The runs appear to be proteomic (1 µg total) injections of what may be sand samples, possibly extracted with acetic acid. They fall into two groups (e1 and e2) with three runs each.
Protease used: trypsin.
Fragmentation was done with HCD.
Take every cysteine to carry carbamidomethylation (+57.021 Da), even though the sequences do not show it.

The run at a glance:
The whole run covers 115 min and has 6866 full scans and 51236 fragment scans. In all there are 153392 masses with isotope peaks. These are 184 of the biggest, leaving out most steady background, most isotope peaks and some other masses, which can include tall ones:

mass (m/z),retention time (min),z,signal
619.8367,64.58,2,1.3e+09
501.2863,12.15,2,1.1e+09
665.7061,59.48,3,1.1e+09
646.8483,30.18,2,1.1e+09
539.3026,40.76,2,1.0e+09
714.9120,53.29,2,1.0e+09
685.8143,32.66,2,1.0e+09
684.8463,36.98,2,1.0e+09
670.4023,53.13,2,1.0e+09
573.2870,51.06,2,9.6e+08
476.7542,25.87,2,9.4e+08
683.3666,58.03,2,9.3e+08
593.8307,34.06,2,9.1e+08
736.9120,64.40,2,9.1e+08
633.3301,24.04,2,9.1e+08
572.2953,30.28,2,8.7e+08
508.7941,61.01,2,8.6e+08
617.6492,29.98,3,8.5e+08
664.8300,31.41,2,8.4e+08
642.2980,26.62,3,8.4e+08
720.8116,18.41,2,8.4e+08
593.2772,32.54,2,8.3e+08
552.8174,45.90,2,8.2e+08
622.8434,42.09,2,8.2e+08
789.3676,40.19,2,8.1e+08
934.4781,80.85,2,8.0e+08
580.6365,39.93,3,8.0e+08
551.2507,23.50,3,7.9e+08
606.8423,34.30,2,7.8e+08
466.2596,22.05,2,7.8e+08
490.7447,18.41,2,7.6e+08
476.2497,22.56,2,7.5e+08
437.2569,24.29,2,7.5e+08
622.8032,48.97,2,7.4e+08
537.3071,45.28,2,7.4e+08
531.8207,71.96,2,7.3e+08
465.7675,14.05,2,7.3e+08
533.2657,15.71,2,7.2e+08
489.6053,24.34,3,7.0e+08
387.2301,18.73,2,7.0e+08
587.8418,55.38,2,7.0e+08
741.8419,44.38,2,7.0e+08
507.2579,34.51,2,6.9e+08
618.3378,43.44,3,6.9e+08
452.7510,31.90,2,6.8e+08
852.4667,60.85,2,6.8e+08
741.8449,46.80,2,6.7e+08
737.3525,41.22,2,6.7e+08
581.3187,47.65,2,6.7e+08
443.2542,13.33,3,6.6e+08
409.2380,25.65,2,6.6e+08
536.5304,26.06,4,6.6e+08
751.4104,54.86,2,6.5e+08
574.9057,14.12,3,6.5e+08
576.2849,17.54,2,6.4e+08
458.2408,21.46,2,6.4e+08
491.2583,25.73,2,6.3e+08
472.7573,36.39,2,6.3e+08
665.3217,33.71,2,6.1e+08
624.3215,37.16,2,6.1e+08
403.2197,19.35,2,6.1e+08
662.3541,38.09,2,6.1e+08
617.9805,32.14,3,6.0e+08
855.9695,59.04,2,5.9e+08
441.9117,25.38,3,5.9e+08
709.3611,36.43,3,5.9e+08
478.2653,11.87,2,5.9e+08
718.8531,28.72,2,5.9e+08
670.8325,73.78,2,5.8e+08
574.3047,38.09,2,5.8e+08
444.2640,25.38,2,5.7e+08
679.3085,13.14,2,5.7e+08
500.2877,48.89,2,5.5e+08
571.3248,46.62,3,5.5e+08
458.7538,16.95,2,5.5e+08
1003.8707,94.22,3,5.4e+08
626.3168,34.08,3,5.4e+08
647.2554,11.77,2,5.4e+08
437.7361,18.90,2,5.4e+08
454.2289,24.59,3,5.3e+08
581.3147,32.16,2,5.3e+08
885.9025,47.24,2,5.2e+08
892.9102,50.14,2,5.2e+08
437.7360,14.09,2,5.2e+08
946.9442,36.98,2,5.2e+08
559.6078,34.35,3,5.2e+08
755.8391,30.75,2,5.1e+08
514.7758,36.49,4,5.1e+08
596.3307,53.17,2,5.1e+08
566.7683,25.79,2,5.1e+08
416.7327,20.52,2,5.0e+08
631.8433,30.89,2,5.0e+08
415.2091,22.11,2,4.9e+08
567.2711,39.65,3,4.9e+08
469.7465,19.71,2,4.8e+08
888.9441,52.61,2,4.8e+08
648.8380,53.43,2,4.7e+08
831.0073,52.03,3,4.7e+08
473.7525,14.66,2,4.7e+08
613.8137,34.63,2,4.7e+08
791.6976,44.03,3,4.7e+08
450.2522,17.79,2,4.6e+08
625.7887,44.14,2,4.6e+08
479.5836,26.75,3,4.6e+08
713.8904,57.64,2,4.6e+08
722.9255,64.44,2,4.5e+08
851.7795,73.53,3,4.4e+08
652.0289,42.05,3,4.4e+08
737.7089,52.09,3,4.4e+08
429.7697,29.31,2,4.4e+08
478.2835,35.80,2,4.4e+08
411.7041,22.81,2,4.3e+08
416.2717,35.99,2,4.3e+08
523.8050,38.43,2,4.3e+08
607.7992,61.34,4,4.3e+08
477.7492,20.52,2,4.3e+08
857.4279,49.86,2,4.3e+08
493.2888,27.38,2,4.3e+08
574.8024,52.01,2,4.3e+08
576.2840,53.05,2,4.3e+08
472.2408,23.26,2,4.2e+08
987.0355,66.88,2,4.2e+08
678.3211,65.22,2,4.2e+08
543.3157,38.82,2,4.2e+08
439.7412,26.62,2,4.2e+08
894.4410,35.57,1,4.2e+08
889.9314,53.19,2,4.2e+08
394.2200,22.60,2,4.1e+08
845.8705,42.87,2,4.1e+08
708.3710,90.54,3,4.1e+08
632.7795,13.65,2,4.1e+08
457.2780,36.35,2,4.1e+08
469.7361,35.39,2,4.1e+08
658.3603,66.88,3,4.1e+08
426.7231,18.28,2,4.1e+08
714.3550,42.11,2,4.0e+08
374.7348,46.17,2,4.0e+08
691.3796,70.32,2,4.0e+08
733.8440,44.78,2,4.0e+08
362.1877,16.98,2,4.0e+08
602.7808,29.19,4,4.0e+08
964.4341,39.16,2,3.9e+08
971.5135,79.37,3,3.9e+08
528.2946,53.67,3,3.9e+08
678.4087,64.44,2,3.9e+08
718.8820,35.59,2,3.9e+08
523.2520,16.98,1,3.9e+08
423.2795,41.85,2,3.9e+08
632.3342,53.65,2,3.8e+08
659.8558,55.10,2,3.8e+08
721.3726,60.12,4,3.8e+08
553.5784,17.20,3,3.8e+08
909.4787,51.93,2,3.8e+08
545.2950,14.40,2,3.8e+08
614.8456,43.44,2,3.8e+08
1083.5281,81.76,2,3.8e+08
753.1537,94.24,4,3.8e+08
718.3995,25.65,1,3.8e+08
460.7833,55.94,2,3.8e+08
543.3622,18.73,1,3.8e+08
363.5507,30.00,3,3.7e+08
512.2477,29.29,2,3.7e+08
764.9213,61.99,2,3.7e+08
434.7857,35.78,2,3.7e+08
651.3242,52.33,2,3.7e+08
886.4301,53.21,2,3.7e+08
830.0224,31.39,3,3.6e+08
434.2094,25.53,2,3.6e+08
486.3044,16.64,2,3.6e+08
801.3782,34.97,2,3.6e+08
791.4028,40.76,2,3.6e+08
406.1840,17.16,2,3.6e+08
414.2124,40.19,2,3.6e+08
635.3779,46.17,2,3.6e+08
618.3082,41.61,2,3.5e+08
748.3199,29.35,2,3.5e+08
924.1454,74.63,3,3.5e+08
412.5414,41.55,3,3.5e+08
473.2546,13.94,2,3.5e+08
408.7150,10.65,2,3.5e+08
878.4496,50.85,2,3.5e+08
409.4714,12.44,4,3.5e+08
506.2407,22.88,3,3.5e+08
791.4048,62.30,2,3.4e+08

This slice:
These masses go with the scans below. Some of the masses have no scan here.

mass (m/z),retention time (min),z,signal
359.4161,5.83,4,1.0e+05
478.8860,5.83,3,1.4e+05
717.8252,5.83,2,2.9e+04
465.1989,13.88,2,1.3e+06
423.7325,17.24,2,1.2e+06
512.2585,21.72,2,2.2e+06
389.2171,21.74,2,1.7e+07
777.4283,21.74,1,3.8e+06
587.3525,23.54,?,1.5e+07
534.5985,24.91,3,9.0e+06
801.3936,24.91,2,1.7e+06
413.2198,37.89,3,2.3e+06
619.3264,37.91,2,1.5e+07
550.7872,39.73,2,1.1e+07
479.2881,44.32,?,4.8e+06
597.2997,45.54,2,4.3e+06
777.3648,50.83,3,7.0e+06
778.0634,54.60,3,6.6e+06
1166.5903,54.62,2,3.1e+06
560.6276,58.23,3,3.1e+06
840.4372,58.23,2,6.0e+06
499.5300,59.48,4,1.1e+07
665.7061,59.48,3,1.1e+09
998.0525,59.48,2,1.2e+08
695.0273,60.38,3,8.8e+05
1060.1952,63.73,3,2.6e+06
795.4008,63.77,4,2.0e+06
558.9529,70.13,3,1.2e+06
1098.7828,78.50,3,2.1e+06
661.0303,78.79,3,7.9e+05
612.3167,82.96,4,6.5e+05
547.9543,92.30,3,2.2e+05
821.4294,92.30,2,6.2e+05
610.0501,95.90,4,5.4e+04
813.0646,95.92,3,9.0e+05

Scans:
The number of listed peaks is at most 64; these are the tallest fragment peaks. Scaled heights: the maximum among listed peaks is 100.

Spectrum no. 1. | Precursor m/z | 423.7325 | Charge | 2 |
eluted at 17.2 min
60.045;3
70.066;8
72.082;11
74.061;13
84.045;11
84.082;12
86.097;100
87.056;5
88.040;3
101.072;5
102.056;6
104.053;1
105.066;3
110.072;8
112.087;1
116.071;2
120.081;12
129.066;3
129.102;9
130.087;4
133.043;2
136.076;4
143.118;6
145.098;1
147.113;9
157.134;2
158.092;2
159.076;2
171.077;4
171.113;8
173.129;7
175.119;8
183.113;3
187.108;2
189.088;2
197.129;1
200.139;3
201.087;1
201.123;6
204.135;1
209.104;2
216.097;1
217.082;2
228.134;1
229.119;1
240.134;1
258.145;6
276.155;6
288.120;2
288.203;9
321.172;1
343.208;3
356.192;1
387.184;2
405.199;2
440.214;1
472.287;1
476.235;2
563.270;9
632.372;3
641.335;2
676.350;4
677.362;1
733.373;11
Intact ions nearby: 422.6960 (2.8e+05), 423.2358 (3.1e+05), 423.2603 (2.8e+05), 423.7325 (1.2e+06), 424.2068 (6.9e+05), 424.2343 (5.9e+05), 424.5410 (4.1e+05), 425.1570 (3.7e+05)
Sequence: LGLSAEEK - 99%
Peak assignments: L/I immonium at 86.097, K-NH3 immonium at 84.082, y7 at 733.373, E-H2O immonium at 84.045, y5 at 563.270, y1-H2O at 129.102, y1 at 147.113, b2 at 171.113, internal LS-CO at 173.129, y2 at 276.155, a2 at 143.118, y2-H2O at 258.145, E immonium at 102.056, internal LS at 201.123, y6 at 676.350, y1-NH3 at 130.087, S immonium at 60.045, internal LS-H2O at 183.113, internal SA at 159.076, y4 at 476.235, y3 at 405.199, y3-H2O at 387.184, internal SAE at 288.120, internal AE at 201.087

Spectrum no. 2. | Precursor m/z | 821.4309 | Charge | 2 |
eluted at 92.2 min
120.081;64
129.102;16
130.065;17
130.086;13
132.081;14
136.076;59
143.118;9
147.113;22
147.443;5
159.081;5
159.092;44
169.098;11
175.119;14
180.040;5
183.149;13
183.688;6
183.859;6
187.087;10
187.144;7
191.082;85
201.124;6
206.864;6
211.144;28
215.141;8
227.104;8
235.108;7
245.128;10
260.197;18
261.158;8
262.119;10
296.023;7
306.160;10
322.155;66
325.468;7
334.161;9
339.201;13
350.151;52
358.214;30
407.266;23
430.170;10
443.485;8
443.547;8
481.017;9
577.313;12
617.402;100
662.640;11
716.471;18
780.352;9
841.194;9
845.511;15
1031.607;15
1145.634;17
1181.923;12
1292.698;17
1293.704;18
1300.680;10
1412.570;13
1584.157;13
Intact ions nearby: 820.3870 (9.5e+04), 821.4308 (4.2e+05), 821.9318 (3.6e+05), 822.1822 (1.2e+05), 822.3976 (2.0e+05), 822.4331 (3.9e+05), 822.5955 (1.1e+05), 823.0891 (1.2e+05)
Sequence: YWFNWEVPLFLK - 99%
Peak assignments: y5 at 617.402, a2 at 322.155, F immonium at 120.081, Y immonium at 136.076, b2 at 350.151, W immonium at 159.092, internal PLF at 358.214, internal PL at 211.144, y3 at 407.266, y1 at 147.113, y2 at 260.197, y10 iso1 at 1293.704, y6 at 716.471, y10 at 1292.698, y9 at 1145.634, y1-H2O at 129.102, y7 at 845.511, internal PL-CO at 183.149, y1-NH3 at 130.086, internal FN at 262.119, internal NWE at 430.170, internal LF at 261.158

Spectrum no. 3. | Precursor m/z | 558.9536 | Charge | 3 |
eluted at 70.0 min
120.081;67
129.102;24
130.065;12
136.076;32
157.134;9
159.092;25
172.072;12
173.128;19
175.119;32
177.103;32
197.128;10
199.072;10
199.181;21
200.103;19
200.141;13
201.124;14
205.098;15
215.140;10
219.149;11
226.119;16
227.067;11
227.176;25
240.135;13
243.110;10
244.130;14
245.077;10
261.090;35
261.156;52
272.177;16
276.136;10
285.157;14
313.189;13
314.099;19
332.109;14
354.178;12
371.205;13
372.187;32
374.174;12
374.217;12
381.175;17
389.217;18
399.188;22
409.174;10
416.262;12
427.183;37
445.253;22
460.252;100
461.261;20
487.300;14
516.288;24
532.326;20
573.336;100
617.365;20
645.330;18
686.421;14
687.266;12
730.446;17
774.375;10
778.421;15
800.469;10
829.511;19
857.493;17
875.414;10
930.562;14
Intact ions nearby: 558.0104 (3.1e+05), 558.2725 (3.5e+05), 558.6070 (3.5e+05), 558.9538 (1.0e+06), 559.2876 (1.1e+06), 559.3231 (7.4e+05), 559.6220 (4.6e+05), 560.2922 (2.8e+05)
Sequence: EDSIMELGNILAQNK - 99%
Peak assignments: y5 at 573.336, y4 at 460.252, y2 at 261.156, b4-H2O at 427.183, y3-NH3 at 372.187, y1-H2O at 129.102, b3-H2O at 314.099, y3 at 389.217, y8 at 857.493, b3 at 332.109, internal LGN at 285.157, y2-NH3 at 244.130, y6 at 686.421, internal LAQ at 313.189, y3-H2O at 371.205, b6-H2O at 687.266, internal IME at 374.174, b2-H2O at 227.067, b2 at 245.077, y7 at 800.469

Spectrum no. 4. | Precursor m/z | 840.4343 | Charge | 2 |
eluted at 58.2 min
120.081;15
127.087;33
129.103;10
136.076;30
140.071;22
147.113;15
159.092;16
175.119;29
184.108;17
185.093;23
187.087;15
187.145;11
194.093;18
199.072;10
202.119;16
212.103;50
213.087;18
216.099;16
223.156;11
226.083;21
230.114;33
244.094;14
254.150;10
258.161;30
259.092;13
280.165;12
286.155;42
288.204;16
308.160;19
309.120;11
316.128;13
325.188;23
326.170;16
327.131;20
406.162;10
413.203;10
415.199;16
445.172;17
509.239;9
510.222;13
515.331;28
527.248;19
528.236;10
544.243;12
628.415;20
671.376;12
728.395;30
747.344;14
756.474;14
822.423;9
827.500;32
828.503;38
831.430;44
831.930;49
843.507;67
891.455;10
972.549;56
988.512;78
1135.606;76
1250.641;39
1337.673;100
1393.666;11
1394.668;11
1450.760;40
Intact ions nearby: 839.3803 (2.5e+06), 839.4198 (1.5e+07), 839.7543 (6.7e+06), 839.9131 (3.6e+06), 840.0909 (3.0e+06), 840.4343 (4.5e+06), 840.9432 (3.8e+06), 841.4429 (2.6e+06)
Sequence: QTISDYESQINLLR - 99%
Peak assignments: y11 at 1337.673, y9 at 1135.606, y7 at 843.507, y8 at 972.549, b2-H2O at 212.103, precursor-NH3++ at 831.930, precursor-H2O++ at 831.430, y12 at 1450.760, y10 at 1250.641, b2 at 230.114, Y immonium at 136.076, y1 at 175.119, y4 at 515.331, b3-H2O at 325.188, y5 at 628.415, b5-H2O at 527.248, b2-NH3 at 213.087, a2 at 202.119, y2 at 288.204, b3-NH3 at 326.170, internal SQ at 216.099, y6 at 756.474, b5-NH3 at 528.236, b4-NH3 at 413.203

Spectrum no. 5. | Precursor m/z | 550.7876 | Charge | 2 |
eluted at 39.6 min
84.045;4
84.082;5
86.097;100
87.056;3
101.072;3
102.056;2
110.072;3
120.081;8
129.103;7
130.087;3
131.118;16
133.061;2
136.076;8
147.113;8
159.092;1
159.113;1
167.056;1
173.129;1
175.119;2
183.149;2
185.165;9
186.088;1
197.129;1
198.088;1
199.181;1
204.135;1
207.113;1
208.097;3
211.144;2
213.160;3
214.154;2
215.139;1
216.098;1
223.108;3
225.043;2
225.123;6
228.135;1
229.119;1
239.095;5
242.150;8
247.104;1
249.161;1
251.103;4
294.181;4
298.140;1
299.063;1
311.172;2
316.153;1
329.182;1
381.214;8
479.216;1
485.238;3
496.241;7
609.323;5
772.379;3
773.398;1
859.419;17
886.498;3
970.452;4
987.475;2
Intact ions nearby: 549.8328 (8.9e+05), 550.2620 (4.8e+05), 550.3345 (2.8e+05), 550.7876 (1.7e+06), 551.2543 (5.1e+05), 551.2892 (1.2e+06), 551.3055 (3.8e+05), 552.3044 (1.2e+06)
Sequence: IQSYIDSFK - 99%
Peak assignments: L/I immonium at 86.097, y7 at 859.419, y3 at 381.214, b2 at 242.150, Y immonium at 136.076, F immonium at 120.081, y1 at 147.113, y4 at 496.241, y1-H2O at 129.103, b2-NH3 at 225.123, K-NH3 immonium at 84.082, y5 at 609.323, y8-NH3 at 970.452, y2 at 294.181, Q-NH3 immonium at 84.045, internal SY at 251.103, y1-NH3 at 130.087, y8-H2O++ at 485.238, internal SY-CO at 223.108, Q immonium at 101.072, b3-H2O at 311.172, y8 at 987.475, a2 at 214.154, y4-NH3 at 479.216, b3 at 329.182, internal QS at 216.098, internal IDS-H2O at 298.140, internal IDS at 316.153, internal QS-H2O at 198.088, internal ID at 229.119

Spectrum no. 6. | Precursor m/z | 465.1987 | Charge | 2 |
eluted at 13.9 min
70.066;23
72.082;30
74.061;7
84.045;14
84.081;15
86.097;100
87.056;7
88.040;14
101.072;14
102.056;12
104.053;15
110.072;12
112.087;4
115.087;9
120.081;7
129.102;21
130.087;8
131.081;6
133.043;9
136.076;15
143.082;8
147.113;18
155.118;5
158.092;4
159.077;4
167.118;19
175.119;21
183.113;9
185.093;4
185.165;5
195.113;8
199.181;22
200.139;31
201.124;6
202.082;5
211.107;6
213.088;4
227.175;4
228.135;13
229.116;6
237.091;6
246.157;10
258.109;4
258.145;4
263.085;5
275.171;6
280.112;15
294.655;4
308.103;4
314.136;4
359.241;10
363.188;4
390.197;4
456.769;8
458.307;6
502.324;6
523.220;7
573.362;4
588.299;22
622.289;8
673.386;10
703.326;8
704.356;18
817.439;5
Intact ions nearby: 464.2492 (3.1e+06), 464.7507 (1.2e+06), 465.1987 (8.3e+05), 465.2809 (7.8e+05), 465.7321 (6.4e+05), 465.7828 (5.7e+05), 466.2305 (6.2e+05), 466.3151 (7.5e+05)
Sequence: CFVCSEK - 99%
Peak assignments: V immonium at 72.082, y1-H2O at 129.102, y1 at 147.113, K-NH3 immonium at 84.081, a2 at 280.112, E-H2O immonium at 84.045, E immonium at 102.056, a1 at 133.043, y5 at 622.289, y1-NH3 at 130.087, F immonium at 120.081, y4 at 523.220, y3 at 363.188, y2-H2O at 258.145

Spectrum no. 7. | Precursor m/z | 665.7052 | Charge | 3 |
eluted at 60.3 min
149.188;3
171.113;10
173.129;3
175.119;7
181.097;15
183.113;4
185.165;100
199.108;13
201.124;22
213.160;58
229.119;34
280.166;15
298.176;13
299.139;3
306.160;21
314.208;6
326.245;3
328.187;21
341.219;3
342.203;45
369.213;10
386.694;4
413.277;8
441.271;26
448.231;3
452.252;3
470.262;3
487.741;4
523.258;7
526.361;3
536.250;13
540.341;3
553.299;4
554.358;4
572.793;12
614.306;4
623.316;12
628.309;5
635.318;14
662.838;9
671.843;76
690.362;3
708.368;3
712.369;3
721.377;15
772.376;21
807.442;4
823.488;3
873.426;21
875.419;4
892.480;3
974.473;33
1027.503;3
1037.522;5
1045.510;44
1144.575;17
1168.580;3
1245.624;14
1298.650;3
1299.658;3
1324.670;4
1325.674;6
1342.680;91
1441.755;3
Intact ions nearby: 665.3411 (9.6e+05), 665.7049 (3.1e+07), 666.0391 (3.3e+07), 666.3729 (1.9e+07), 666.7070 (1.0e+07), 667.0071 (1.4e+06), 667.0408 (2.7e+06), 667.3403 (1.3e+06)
Sequence: LVLDIVPTVATTHVTEMR - 99%
Peak assignments: a2 at 185.165, y12 at 1342.680, y12++ at 671.843, b2 at 213.160, internal LDI at 342.203, y9 at 1045.510, internal LD at 229.119, y8 at 974.473, b4 at 441.271, internal TV at 201.124, y7 at 873.426, y6 at 772.376, internal VLD at 328.187, y2 at 306.160, y10 at 1144.575, internal VPT-H2O at 280.166, internal PT-H2O at 181.097, y13++ at 721.377, y11 at 1245.624, y5 at 635.318, internal PT at 199.108, internal VPT at 298.176, y4 at 536.250, y11++ at 623.316, y10++ at 572.793, internal VA at 171.113, internal PTVA at 369.213, y12-H2O++ at 662.838, a4 at 413.277, y1 at 175.119, y9++ at 523.258, y12-H2O iso1 at 1325.674, y6++ at 386.694, y12-H2O at 1324.670, y11-H2O++ at 614.306, b5 at 554.358, internal TV-H2O at 183.113, y8++ at 487.741, internal TV-CO at 173.129, internal PTVAT at 470.262, b3 at 326.245, y13 at 1441.755, y13-H2O++ at 712.369, y9-H2O at 1027.503, a5 at 526.361

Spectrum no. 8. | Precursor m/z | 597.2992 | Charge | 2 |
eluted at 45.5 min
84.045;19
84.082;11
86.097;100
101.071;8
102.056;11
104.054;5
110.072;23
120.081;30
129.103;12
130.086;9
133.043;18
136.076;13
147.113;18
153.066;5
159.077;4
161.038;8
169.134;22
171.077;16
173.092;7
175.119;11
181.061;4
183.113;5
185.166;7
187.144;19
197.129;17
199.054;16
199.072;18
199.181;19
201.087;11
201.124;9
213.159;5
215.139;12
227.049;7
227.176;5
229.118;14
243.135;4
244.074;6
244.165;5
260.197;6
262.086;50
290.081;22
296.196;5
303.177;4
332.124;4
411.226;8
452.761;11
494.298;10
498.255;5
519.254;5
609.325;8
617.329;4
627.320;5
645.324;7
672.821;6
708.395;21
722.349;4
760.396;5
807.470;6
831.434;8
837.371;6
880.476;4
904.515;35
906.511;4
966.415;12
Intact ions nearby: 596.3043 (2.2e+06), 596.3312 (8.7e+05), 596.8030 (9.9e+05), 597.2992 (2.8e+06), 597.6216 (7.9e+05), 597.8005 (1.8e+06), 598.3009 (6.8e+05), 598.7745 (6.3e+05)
Sequence: CEPVVDSFIK - 99%
Peak assignments: L/I immonium at 86.097, a2 at 262.086, y8 at 904.515, F immonium at 120.081, internal PV-CO at 169.134, b2 at 290.081, y6 at 708.395, E-H2O immonium at 84.045, y1 at 147.113, a1 at 133.043, internal PV at 197.129, y1-H2O at 129.103, y8++ at 452.761, E immonium at 102.056, K-NH3 immonium at 84.082, y4 at 494.298, y1-NH3 at 130.086, internal PVVD at 411.226, y5 at 609.325, internal PVVDSF at 645.324, y7 at 807.470, y2 at 260.197, internal PVV at 296.196, internal PVVDS at 498.255

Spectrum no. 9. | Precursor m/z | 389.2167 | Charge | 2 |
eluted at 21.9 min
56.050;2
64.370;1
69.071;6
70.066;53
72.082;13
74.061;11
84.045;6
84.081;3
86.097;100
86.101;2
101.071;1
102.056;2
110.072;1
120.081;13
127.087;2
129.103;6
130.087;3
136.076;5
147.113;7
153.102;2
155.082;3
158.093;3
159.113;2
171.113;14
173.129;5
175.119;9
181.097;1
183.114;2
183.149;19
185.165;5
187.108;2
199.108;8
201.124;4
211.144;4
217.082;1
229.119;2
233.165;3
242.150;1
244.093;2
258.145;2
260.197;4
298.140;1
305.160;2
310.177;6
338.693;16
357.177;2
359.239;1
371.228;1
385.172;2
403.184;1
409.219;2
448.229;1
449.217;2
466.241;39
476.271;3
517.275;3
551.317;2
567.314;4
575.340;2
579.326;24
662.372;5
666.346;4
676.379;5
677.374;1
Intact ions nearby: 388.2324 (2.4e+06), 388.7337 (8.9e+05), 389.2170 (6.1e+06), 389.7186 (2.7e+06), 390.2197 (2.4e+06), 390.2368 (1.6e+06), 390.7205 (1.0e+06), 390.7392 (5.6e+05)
Sequence: TPIGSFR - 95%; else TPIGAYR - 5%
Peak assignments under the best match: L/I immonium at 86.097, P immonium at 70.066, y4 at 466.241, y5 at 579.326, internal PI-CO at 183.149, y6++ at 338.693, a2 at 171.113, F immonium at 120.081, a1 at 74.061, y1 at 175.119, b2 at 199.108, y6 at 676.379, internal PI at 211.144, y1-NH3 at 158.093, internal IGS at 258.145, y2-NH3 at 305.160, y4-NH3 at 449.217, y3 at 409.219, b2-H2O at 181.097, y4-H2O at 448.229

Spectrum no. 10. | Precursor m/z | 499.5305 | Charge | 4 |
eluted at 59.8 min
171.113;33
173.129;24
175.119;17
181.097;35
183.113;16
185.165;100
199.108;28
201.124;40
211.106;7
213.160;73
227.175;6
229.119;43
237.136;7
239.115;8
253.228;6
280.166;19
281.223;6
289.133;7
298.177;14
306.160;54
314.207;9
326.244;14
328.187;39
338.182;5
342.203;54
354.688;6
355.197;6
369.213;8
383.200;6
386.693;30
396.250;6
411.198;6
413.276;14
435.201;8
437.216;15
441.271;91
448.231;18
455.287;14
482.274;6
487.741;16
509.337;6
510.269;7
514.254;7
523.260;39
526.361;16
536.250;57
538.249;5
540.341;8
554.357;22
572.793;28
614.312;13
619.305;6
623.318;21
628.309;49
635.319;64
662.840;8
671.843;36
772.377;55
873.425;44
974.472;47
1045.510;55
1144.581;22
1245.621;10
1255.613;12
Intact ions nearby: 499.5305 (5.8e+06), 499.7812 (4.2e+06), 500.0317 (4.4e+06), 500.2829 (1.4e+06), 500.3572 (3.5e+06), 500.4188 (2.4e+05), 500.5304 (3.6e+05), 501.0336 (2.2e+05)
Same neutral mass as scan 7, in a different charge state. Recurring here: that scan's y8++, y9, y9++, y10, y10++, y11, y11++ and y12++.
Sequence: LVLDIVPTVATTHVTEMR - 99%
Peak assignments: a2 at 185.165, b4 at 441.271, b2 at 213.160, y5 at 635.319, y4 at 536.250, y9 at 1045.510, y6 at 772.377, internal LDI at 342.203, y2 at 306.160, y8 at 974.472, y7 at 873.425, internal LD at 229.119, internal TV at 201.124, internal VLD at 328.187, y9++ at 523.260, y12++ at 671.843, internal PT-H2O at 181.097, internal VA at 171.113, y6++ at 386.693, y10++ at 572.793, internal PT at 199.108, internal TV-CO at 173.129, y10 at 1144.581, b5 at 554.357, y11++ at 623.318, internal VPT-H2O at 280.166, y12+++ at 448.231, y1 at 175.119, a5 at 526.361, y8++ at 487.741, internal TV-H2O at 183.113, y7++ at 437.216, internal VPT at 298.177, a4 at 413.276, b3 at 326.244, y11-H2O++ at 614.312, y11 at 1245.621, internal PTVA at 369.213, y12-H2O++ at 662.840, internal TH at 239.115, y3 at 435.201, internal HV at 237.136, y9-H2O++ at 514.254, y2-NH3 at 289.133, internal ATTH at 411.198, internal THV at 338.182

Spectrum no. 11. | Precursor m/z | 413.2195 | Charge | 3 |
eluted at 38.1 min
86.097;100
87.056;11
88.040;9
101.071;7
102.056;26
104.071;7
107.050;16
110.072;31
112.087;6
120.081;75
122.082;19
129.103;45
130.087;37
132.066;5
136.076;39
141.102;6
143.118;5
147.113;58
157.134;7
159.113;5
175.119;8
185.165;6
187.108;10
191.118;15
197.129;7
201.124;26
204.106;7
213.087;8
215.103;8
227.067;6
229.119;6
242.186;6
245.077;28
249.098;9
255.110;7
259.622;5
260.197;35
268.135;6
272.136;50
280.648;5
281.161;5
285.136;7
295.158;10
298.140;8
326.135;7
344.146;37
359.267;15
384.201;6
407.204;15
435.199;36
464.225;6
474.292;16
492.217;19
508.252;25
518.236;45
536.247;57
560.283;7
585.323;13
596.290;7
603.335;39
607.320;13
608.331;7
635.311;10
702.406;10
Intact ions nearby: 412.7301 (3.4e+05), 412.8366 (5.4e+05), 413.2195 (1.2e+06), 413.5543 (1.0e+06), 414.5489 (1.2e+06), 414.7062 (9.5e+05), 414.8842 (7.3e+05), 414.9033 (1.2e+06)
Sequence: RDYTVEDVLK - 99%
Peak assignments: L/I immonium at 86.097, y1 at 147.113, b4 at 536.247, b2 at 272.136, b4-H2O at 518.236, y1-H2O at 129.103, Y immonium at 136.076, y5 at 603.335, internal VED at 344.146, y1-NH3 at 130.087, b3 at 435.199, y2 at 260.197, internal ED at 245.077, internal TV at 201.124, E immonium at 102.056, a4 at 508.252, y4 at 474.292, y3 at 359.267, a3 at 407.204, a5 at 607.320, y5-H2O at 585.323, b5 at 635.311, internal DV-CO at 187.108, y6 at 702.406, D immonium at 88.040, internal DV at 215.103, internal VED-H2O at 326.135, b2-NH3 at 255.110, internal VE at 229.119, internal ED-H2O at 227.067, y2-H2O at 242.186, R-NH3 immonium at 112.087, b4-H2O++ at 259.622

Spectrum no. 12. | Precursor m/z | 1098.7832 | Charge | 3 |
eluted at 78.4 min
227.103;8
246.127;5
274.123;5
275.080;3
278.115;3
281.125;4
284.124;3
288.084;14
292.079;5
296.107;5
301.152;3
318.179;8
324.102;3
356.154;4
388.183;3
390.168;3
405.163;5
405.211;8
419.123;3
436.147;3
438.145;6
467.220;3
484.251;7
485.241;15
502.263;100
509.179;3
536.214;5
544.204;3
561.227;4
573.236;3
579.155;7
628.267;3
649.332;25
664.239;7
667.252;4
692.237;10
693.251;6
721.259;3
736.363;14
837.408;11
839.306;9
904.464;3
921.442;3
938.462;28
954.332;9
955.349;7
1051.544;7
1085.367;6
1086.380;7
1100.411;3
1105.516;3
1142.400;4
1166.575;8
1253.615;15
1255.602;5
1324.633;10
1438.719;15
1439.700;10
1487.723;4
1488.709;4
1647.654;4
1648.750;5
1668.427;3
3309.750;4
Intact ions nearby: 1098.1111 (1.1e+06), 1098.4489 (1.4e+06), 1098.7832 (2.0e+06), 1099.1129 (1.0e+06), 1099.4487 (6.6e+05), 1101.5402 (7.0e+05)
Sequence: DGDMCLFDMGPEYNCYASDITTSFPSNGK selected as M+2 - 95%
Peak assignments: y5 at 502.263, y9 at 938.462, y6 at 649.332, y12 at 1253.615, y5-NH3 at 485.241, b3 at 288.084, y7 at 736.363, y8 at 837.408, y13 at 1324.633, b6 at 692.237, b7 at 839.306, b8 at 954.332, internal PE at 227.103, y11 at 1166.575, y3 at 318.179, y4 at 405.211, b5 at 579.155, y10 at 1051.544, internal PEYNC at 664.239, y5-H2O at 484.251, b9 iso1 at 1086.380, b9 at 1085.367, internal YNC at 438.145, internal MCL at 405.163, internal MC at 292.079, internal CY-CO at 296.107, internal CL-CO at 246.127, internal CL at 274.123, y14 at 1487.723, b10 at 1142.400, y9-NH3 at 921.442, internal NC at 275.080, internal NCYA at 509.179, y4-NH3 at 388.183, internal PEY at 390.168, b4 at 419.123, internal YN at 278.115, internal GPE at 284.124, y3-NH3 at 301.152, internal CY at 324.102

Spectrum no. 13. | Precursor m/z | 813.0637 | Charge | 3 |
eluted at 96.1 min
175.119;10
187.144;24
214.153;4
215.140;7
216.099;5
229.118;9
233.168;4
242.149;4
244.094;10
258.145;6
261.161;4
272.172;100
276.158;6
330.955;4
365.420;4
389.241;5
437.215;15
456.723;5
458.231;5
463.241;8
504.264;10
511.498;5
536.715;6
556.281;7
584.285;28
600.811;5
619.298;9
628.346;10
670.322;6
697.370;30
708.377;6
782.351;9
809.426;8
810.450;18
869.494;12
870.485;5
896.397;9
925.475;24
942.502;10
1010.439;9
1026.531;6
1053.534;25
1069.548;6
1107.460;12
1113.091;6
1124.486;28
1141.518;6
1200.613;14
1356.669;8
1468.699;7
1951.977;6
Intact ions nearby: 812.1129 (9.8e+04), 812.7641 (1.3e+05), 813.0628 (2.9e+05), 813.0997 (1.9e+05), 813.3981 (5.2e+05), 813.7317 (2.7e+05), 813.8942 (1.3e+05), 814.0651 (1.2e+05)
Sequence: DAIHFLIDQFINNNYDDLEK - 99%
Peak assignments: b6 at 697.370, b5 at 584.285, y9 at 1124.486, b9 at 1053.534, b8 at 925.475, b7 at 810.450, b4 at 437.215, b10 at 1200.613, y9-NH3 at 1107.460, internal DQ at 244.094, y4 at 504.264, y5 at 619.298, y8 at 1010.439, internal ID at 229.118, y7 at 896.397, y6 at 782.351, b8++ at 463.241, y2-H2O at 258.145, y2 at 276.158, y3 at 389.241, internal DQ-CO at 216.099, b10++ at 600.811, internal FL at 261.161

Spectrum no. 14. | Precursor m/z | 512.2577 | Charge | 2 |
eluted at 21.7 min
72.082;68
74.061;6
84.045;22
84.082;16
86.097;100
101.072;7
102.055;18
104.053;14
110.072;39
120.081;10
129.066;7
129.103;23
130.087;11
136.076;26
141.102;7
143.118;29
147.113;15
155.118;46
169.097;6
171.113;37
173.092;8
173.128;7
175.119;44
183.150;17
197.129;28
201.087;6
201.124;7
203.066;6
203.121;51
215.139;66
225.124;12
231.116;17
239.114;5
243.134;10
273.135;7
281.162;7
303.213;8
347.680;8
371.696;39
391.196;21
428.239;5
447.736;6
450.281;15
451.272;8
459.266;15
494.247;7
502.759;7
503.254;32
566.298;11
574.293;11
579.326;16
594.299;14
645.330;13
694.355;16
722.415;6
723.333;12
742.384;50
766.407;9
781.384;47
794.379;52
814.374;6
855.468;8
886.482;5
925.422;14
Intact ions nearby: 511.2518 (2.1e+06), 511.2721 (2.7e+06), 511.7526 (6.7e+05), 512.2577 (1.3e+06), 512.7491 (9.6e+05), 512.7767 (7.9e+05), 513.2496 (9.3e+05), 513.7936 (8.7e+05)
Sequence: unknown

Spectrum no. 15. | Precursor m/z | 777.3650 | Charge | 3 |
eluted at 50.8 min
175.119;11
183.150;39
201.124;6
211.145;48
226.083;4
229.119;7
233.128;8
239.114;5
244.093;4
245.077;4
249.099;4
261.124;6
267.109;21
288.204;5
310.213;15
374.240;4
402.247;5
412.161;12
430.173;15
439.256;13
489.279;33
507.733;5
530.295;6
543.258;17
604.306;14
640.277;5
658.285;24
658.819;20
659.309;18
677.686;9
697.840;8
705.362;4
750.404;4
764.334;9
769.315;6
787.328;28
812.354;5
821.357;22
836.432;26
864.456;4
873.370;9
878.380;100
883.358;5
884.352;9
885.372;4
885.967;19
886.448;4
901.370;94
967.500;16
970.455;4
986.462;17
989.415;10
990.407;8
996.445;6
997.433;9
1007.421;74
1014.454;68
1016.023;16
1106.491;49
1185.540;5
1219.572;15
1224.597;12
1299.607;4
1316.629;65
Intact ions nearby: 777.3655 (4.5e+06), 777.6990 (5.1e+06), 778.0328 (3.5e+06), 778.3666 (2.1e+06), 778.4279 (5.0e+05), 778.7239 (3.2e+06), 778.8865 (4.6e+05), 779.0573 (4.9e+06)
Sequence: HEYLDENIPLVEGGCDSNLR - 99%
Peak assignments: y8 at 878.380, b7 at 901.370, y9 at 1007.421, b8 at 1014.454, y12 at 1316.629, y10 at 1106.491, internal IP at 211.145, internal IP-CO at 183.150, y4 at 489.279, b6 at 787.328, b5 at 658.285, y7 at 821.357, b2 at 267.109, y12++ at 658.819, a8 at 986.462, b4 at 543.258, internal PLV at 310.213, y11 at 1219.572, b3 at 430.173, y5 at 604.306, internal PLVE at 439.256, b10 at 1224.597, b3-H2O at 412.161, y1 at 175.119, y9-H2O at 989.415, y6 at 764.334, b7-NH3 at 884.352, a7 at 873.370, b8-NH3 at 997.433, internal LD at 229.119, b6-H2O at 769.315, internal LD-CO at 201.124, b8-H2O at 996.445, y2 at 288.204, b7-H2O at 883.358, a2 at 239.114, b5-H2O at 640.277, y3 at 402.247, b8++ at 507.733, y12-NH3 at 1299.607, b2-H2O at 249.099, internal EN-H2O at 226.083, internal DE at 245.077, internal EN at 244.093

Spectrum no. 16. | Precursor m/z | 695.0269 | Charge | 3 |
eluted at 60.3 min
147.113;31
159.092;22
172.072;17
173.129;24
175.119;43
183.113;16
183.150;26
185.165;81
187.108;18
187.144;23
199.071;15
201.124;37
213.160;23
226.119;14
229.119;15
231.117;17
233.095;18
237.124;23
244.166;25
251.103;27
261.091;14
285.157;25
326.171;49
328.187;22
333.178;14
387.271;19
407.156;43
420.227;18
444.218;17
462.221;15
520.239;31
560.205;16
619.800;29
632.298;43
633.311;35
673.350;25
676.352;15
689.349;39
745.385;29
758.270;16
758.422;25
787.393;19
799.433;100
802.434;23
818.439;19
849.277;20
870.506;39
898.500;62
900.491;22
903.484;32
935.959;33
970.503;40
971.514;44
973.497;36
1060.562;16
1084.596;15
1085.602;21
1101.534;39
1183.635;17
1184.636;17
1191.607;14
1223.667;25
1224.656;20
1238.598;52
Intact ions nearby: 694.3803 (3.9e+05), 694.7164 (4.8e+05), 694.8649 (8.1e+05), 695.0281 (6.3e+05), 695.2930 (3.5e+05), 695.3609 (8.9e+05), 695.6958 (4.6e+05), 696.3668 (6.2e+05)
Sequence: VIDYQLIHMGNPAEDLVR - 95%; else VIDYQIIHMGNPAEDLVR - 5%
Peak assignments under the best match: y7 at 799.433, a2 at 185.165, y11 at 1238.598, y9 iso1 at 971.514, internal DYQ at 407.156, y1 at 175.119, y9 at 970.503, y10 at 1101.534, precursor-NH3+++ at 689.349, y16++ at 935.959, internal IDYQ at 520.239, y11++ at 619.800, b2 at 213.160, b3 at 328.187, y3 at 387.271, y12++ at 676.352

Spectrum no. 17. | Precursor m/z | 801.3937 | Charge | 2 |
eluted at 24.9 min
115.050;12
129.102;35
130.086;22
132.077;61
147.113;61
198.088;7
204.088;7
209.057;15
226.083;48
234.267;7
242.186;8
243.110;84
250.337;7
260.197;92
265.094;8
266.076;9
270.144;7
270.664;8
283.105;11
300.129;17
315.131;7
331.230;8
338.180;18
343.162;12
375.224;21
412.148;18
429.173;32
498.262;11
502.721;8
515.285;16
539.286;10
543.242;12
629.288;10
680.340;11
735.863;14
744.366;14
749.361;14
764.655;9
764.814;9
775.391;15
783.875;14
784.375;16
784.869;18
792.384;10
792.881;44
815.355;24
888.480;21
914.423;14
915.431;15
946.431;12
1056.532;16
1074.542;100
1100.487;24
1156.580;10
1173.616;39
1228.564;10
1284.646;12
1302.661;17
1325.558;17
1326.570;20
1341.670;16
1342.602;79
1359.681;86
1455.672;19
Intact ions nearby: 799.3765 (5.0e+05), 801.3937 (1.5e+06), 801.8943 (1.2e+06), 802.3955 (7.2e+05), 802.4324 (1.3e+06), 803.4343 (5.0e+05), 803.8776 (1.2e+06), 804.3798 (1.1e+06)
Sequence: NQGEVGEIREDDLK - 99%
Peak assignments: y9 at 1074.542, y2 at 260.197, y12 at 1359.681, b2 at 243.110, b12 at 1342.602, y1 at 147.113, b2-NH3 at 226.083, precursor-NH3++ at 792.881, y10 at 1173.616, y1-H2O at 129.102, b4 at 429.173, y1-NH3 at 130.086, y7 at 888.480, y3 at 375.224, b12-NH3 iso1 at 1326.570, b13 at 1455.672, b4-NH3 at 412.148, b12-NH3 at 1325.558, y11 at 1302.661, b3 at 300.129, y9-H2O at 1056.532, y12-H2O at 1341.670, y6 at 775.391, y13-NH3++ at 735.863, y13++ at 744.366, y11-H2O at 1284.646, internal GEVG at 343.162, b3-NH3 at 283.105, y12++ at 680.340, y10-NH3 at 1156.580, precursor-H2O++ at 792.384, y2-H2O at 242.186, internal QGE at 315.131

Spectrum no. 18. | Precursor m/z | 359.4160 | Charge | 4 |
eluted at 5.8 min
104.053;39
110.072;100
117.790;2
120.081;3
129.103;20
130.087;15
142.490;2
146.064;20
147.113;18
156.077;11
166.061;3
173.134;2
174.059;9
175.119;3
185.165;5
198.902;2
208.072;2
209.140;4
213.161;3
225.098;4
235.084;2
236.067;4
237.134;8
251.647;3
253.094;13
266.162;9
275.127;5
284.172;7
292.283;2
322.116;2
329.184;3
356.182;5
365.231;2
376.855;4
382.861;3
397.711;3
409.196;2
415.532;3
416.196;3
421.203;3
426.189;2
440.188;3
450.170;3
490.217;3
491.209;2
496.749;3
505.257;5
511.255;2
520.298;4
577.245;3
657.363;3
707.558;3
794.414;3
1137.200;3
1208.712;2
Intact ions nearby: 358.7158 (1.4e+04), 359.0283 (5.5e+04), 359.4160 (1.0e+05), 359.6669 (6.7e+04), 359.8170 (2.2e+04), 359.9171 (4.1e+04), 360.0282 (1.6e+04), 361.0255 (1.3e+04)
Sequence: [Acetyl]-MDHSQHHHVHK - 99%
Peak assignments: H immonium at 110.072, M immonium at 104.053, y1-H2O at 129.103, a1 at 146.064, y1 at 147.113, y1-NH3 at 130.087, internal DH at 253.094, b1 at 174.059, y2-H2O at 266.162, internal HV at 237.134, y2 at 284.172, internal HH at 275.127, y8++ at 505.257, internal HS at 225.098, y4 at 520.298, internal HV-CO at 209.140, y10+++ at 421.203, y5++ at 329.184, y6++ at 397.711, y9+++ at 382.861, internal HSQH at 490.217, y6 at 794.414, y5 at 657.363, y8-NH3++ at 496.749, y3-H2O at 365.231, internal HHHV at 511.255

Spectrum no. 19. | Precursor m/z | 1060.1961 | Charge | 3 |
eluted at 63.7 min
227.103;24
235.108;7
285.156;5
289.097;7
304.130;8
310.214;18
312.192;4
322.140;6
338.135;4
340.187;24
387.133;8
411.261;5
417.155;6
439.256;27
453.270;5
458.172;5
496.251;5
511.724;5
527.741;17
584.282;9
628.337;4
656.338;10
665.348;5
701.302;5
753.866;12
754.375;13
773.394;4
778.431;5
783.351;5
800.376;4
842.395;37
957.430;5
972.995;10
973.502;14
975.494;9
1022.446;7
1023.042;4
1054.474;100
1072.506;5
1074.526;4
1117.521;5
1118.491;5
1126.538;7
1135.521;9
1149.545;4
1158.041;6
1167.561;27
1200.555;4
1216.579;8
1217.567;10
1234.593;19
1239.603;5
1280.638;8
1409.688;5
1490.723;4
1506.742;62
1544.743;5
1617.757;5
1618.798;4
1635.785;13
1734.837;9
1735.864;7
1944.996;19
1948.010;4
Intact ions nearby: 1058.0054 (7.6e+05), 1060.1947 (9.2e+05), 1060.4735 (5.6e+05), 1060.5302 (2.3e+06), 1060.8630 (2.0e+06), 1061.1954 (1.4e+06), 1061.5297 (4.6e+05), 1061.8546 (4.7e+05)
Sequence: YASICQQNGLVPIVEPEILPDGEHCLAR - 99%
Peak assignments: y9 at 1054.474, y13 at 1506.742, y7 at 842.395, y10 at 1167.561, internal PIVE at 439.256, internal PEI at 340.187, internal EP at 227.103, y17 at 1944.996, b11 at 1234.593, internal LVP at 310.214, y9++ at 527.741, y17++ iso1 at 973.502, y14 at 1635.785, y13++ at 753.866, y5 at 656.338, y17++ at 972.995, b11-NH3 at 1217.567, y10++ at 584.282, y15 at 1734.837, b10 at 1135.521, y11 at 1280.638, b3-H2O at 304.130, b11-H2O at 1216.579, b2 at 235.108, b9 at 1022.446, internal CQ at 289.097, b3 at 322.140, internal CQQ at 417.155, y12 at 1409.688, internal PIVEPE at 665.348, y14-H2O at 1617.757, internal NGL at 285.156, y8 at 957.430, internal PEIL at 453.270, b10-H2O at 1117.521, b10-NH3 at 1118.491, y10-H2O at 1149.545

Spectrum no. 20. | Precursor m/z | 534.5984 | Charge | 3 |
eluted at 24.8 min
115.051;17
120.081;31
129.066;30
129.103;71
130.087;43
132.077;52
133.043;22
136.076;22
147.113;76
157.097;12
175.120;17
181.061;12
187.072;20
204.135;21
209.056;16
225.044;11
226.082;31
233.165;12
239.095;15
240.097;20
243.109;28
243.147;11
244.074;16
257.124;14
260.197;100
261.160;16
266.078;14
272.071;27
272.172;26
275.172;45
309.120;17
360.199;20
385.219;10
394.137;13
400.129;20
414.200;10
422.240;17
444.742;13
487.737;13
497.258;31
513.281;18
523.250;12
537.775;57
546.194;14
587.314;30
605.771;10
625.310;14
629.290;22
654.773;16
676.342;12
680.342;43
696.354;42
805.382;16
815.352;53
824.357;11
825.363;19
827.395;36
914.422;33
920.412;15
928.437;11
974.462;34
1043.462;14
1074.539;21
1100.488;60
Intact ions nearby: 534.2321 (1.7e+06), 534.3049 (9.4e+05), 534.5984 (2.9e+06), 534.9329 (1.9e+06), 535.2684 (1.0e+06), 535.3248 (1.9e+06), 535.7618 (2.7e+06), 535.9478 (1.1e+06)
Same neutral mass as scan 17, in a different charge state and at about the same time. Recurring here: scan 17's b2, y1, y2, y9 and y12++.
Sequence: NQGEVGEIREDDLK - 99%
Peak assignments: y2 at 260.197, y1 at 147.113, y1-H2O at 129.103, y9++ at 537.775, y1-NH3 at 130.087, y12++ at 680.342, b8 at 827.395, b2-NH3 at 226.082, y10++ at 587.314, b2 at 243.109, y9 at 1074.539, y7++ at 444.742, b11-NH3++ at 605.771, internal QGEV at 414.200

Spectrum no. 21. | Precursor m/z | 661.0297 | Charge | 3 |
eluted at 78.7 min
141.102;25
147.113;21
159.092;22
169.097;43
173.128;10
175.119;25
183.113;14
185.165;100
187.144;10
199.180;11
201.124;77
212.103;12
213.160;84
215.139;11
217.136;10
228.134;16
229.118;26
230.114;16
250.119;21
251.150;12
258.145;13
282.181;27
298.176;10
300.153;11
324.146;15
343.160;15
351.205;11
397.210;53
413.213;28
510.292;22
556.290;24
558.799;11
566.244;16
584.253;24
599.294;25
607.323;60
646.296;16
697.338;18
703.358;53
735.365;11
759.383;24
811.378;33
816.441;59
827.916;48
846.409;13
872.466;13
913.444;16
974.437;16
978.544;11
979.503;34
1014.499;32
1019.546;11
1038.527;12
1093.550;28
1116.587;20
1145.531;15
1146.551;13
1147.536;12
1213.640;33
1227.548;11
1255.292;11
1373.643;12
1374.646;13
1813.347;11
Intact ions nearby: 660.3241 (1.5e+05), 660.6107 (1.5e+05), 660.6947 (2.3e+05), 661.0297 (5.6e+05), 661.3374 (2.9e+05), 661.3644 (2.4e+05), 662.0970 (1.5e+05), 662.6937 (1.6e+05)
Sequence: LVLPALDLMTNTVWHEK selected as M+1 - 99%
Peak assignments: a2 at 185.165, b2 at 213.160, internal PALD at 397.210, y14++ at 827.916, y8 at 1014.499, y3 at 413.213, internal LPA at 282.181, y4 at 599.294, W immonium at 159.092, internal PALDL at 510.292, y1 at 147.113, y7 at 913.444, y9 at 1145.531, y2-H2O at 258.145, y11 iso1 at 1374.646, y11 at 1373.643, y4++ at 300.153, y12-NH3++ at 735.365

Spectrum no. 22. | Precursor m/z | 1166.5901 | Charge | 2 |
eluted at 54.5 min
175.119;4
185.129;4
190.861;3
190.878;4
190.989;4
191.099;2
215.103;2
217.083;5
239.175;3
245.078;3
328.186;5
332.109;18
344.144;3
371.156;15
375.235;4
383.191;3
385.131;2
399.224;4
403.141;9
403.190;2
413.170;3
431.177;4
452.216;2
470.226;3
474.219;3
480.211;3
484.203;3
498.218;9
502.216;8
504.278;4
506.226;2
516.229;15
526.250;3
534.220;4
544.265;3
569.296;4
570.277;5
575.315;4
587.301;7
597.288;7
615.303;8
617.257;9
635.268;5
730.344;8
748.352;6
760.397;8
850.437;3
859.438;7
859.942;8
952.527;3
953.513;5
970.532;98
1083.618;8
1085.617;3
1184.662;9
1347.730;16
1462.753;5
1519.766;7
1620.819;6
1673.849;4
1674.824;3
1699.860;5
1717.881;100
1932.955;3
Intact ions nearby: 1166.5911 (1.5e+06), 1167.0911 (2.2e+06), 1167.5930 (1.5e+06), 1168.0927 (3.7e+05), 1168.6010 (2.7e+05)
Sequence: LASEDVPTGDYTIPLGQAETVR - 99%
Peak assignments: y16 at 1717.881, y9 at 970.532, internal SED at 332.109, y12 at 1347.730, b5 at 516.229, internal PTGD at 371.156, b5-H2O at 498.218, y11 at 1184.662, y7 at 760.397, b6 at 615.303, y10 at 1083.618, y16++ iso1 at 859.942, y14 at 1519.766, y16++ at 859.438, a6 at 587.301, b6-H2O at 597.288, y15 at 1620.819, y13 at 1462.753, internal PTGDYT at 635.268, internal SE at 217.083, y16-H2O at 1699.860, y9-NH3 at 953.513, y1 at 175.119, b2 at 185.129, internal PTGDY at 534.220, y5 at 575.315, y4 at 504.278, internal SEDV at 431.177, y3 at 375.235, internal ED at 245.078, b4-H2O at 383.191, y16-H2O++ at 850.437, y9-H2O at 952.527, internal EDV at 344.144, internal DV at 215.103

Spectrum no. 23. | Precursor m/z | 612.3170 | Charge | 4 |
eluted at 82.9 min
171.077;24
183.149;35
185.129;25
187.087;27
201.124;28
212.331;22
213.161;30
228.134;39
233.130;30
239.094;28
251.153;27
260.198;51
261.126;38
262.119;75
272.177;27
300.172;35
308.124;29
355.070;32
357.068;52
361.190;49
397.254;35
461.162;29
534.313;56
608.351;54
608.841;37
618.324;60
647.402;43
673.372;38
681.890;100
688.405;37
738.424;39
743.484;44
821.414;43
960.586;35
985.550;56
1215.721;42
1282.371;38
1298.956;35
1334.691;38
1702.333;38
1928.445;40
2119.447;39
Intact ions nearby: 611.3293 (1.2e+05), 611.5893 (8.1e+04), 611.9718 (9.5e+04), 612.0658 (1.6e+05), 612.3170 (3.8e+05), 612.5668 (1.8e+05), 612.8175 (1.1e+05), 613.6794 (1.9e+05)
Sequence: no peptide assigned

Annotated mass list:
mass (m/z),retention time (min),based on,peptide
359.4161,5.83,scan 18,[Acetyl]-MDHSQHHHVHK
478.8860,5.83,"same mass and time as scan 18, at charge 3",[Acetyl]-MDHSQHHHVHK
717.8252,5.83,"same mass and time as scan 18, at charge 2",[Acetyl]-MDHSQHHHVHK
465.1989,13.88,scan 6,CFVCSEK
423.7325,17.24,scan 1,LGLSAEEK
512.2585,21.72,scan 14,unlabelled
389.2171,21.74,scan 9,TPIGSFR
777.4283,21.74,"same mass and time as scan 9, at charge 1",TPIGSFR
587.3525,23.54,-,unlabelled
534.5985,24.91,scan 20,NQGEVGEIREDDLK
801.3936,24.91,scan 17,NQGEVGEIREDDLK
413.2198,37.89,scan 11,RDYTVEDVLK
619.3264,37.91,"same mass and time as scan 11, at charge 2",RDYTVEDVLK
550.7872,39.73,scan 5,IQSYIDSFK
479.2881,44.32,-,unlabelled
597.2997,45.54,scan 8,CEPVVDSFIK
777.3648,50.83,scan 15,HEYLDENIPLVEGGCDSNLR
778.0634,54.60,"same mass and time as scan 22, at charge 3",LASEDVPTGDYTIPLGQAETVR
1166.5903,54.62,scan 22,LASEDVPTGDYTIPLGQAETVR
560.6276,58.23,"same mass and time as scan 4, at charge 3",QTISDYESQINLLR
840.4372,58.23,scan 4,QTISDYESQINLLR
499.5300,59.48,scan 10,LVLDIVPTVATTHVTEMR
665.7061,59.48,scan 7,LVLDIVPTVATTHVTEMR
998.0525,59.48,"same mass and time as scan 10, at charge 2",LVLDIVPTVATTHVTEMR
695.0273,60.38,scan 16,VIDYQLIHMGNPAEDLVR
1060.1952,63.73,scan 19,YASICQQNGLVPIVEPEILPDGEHCLAR
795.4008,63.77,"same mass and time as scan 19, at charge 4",YASICQQNGLVPIVEPEILPDGEHCLAR
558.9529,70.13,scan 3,EDSIMELGNILAQNK
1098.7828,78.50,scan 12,DGDMCLFDMGPEYNCYASDITTSFPSNGK selected as M+2
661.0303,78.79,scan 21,LVLPALDLMTNTVWHEK selected as M+1
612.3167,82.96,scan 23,unlabelled
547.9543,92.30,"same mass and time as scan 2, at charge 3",YWFNWEVPLFLK
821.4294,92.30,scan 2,YWFNWEVPLFLK
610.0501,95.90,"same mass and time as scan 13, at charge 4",DAIHFLIDQFINNNYDDLEK
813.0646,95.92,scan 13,DAIHFLIDQFINNNYDDLEK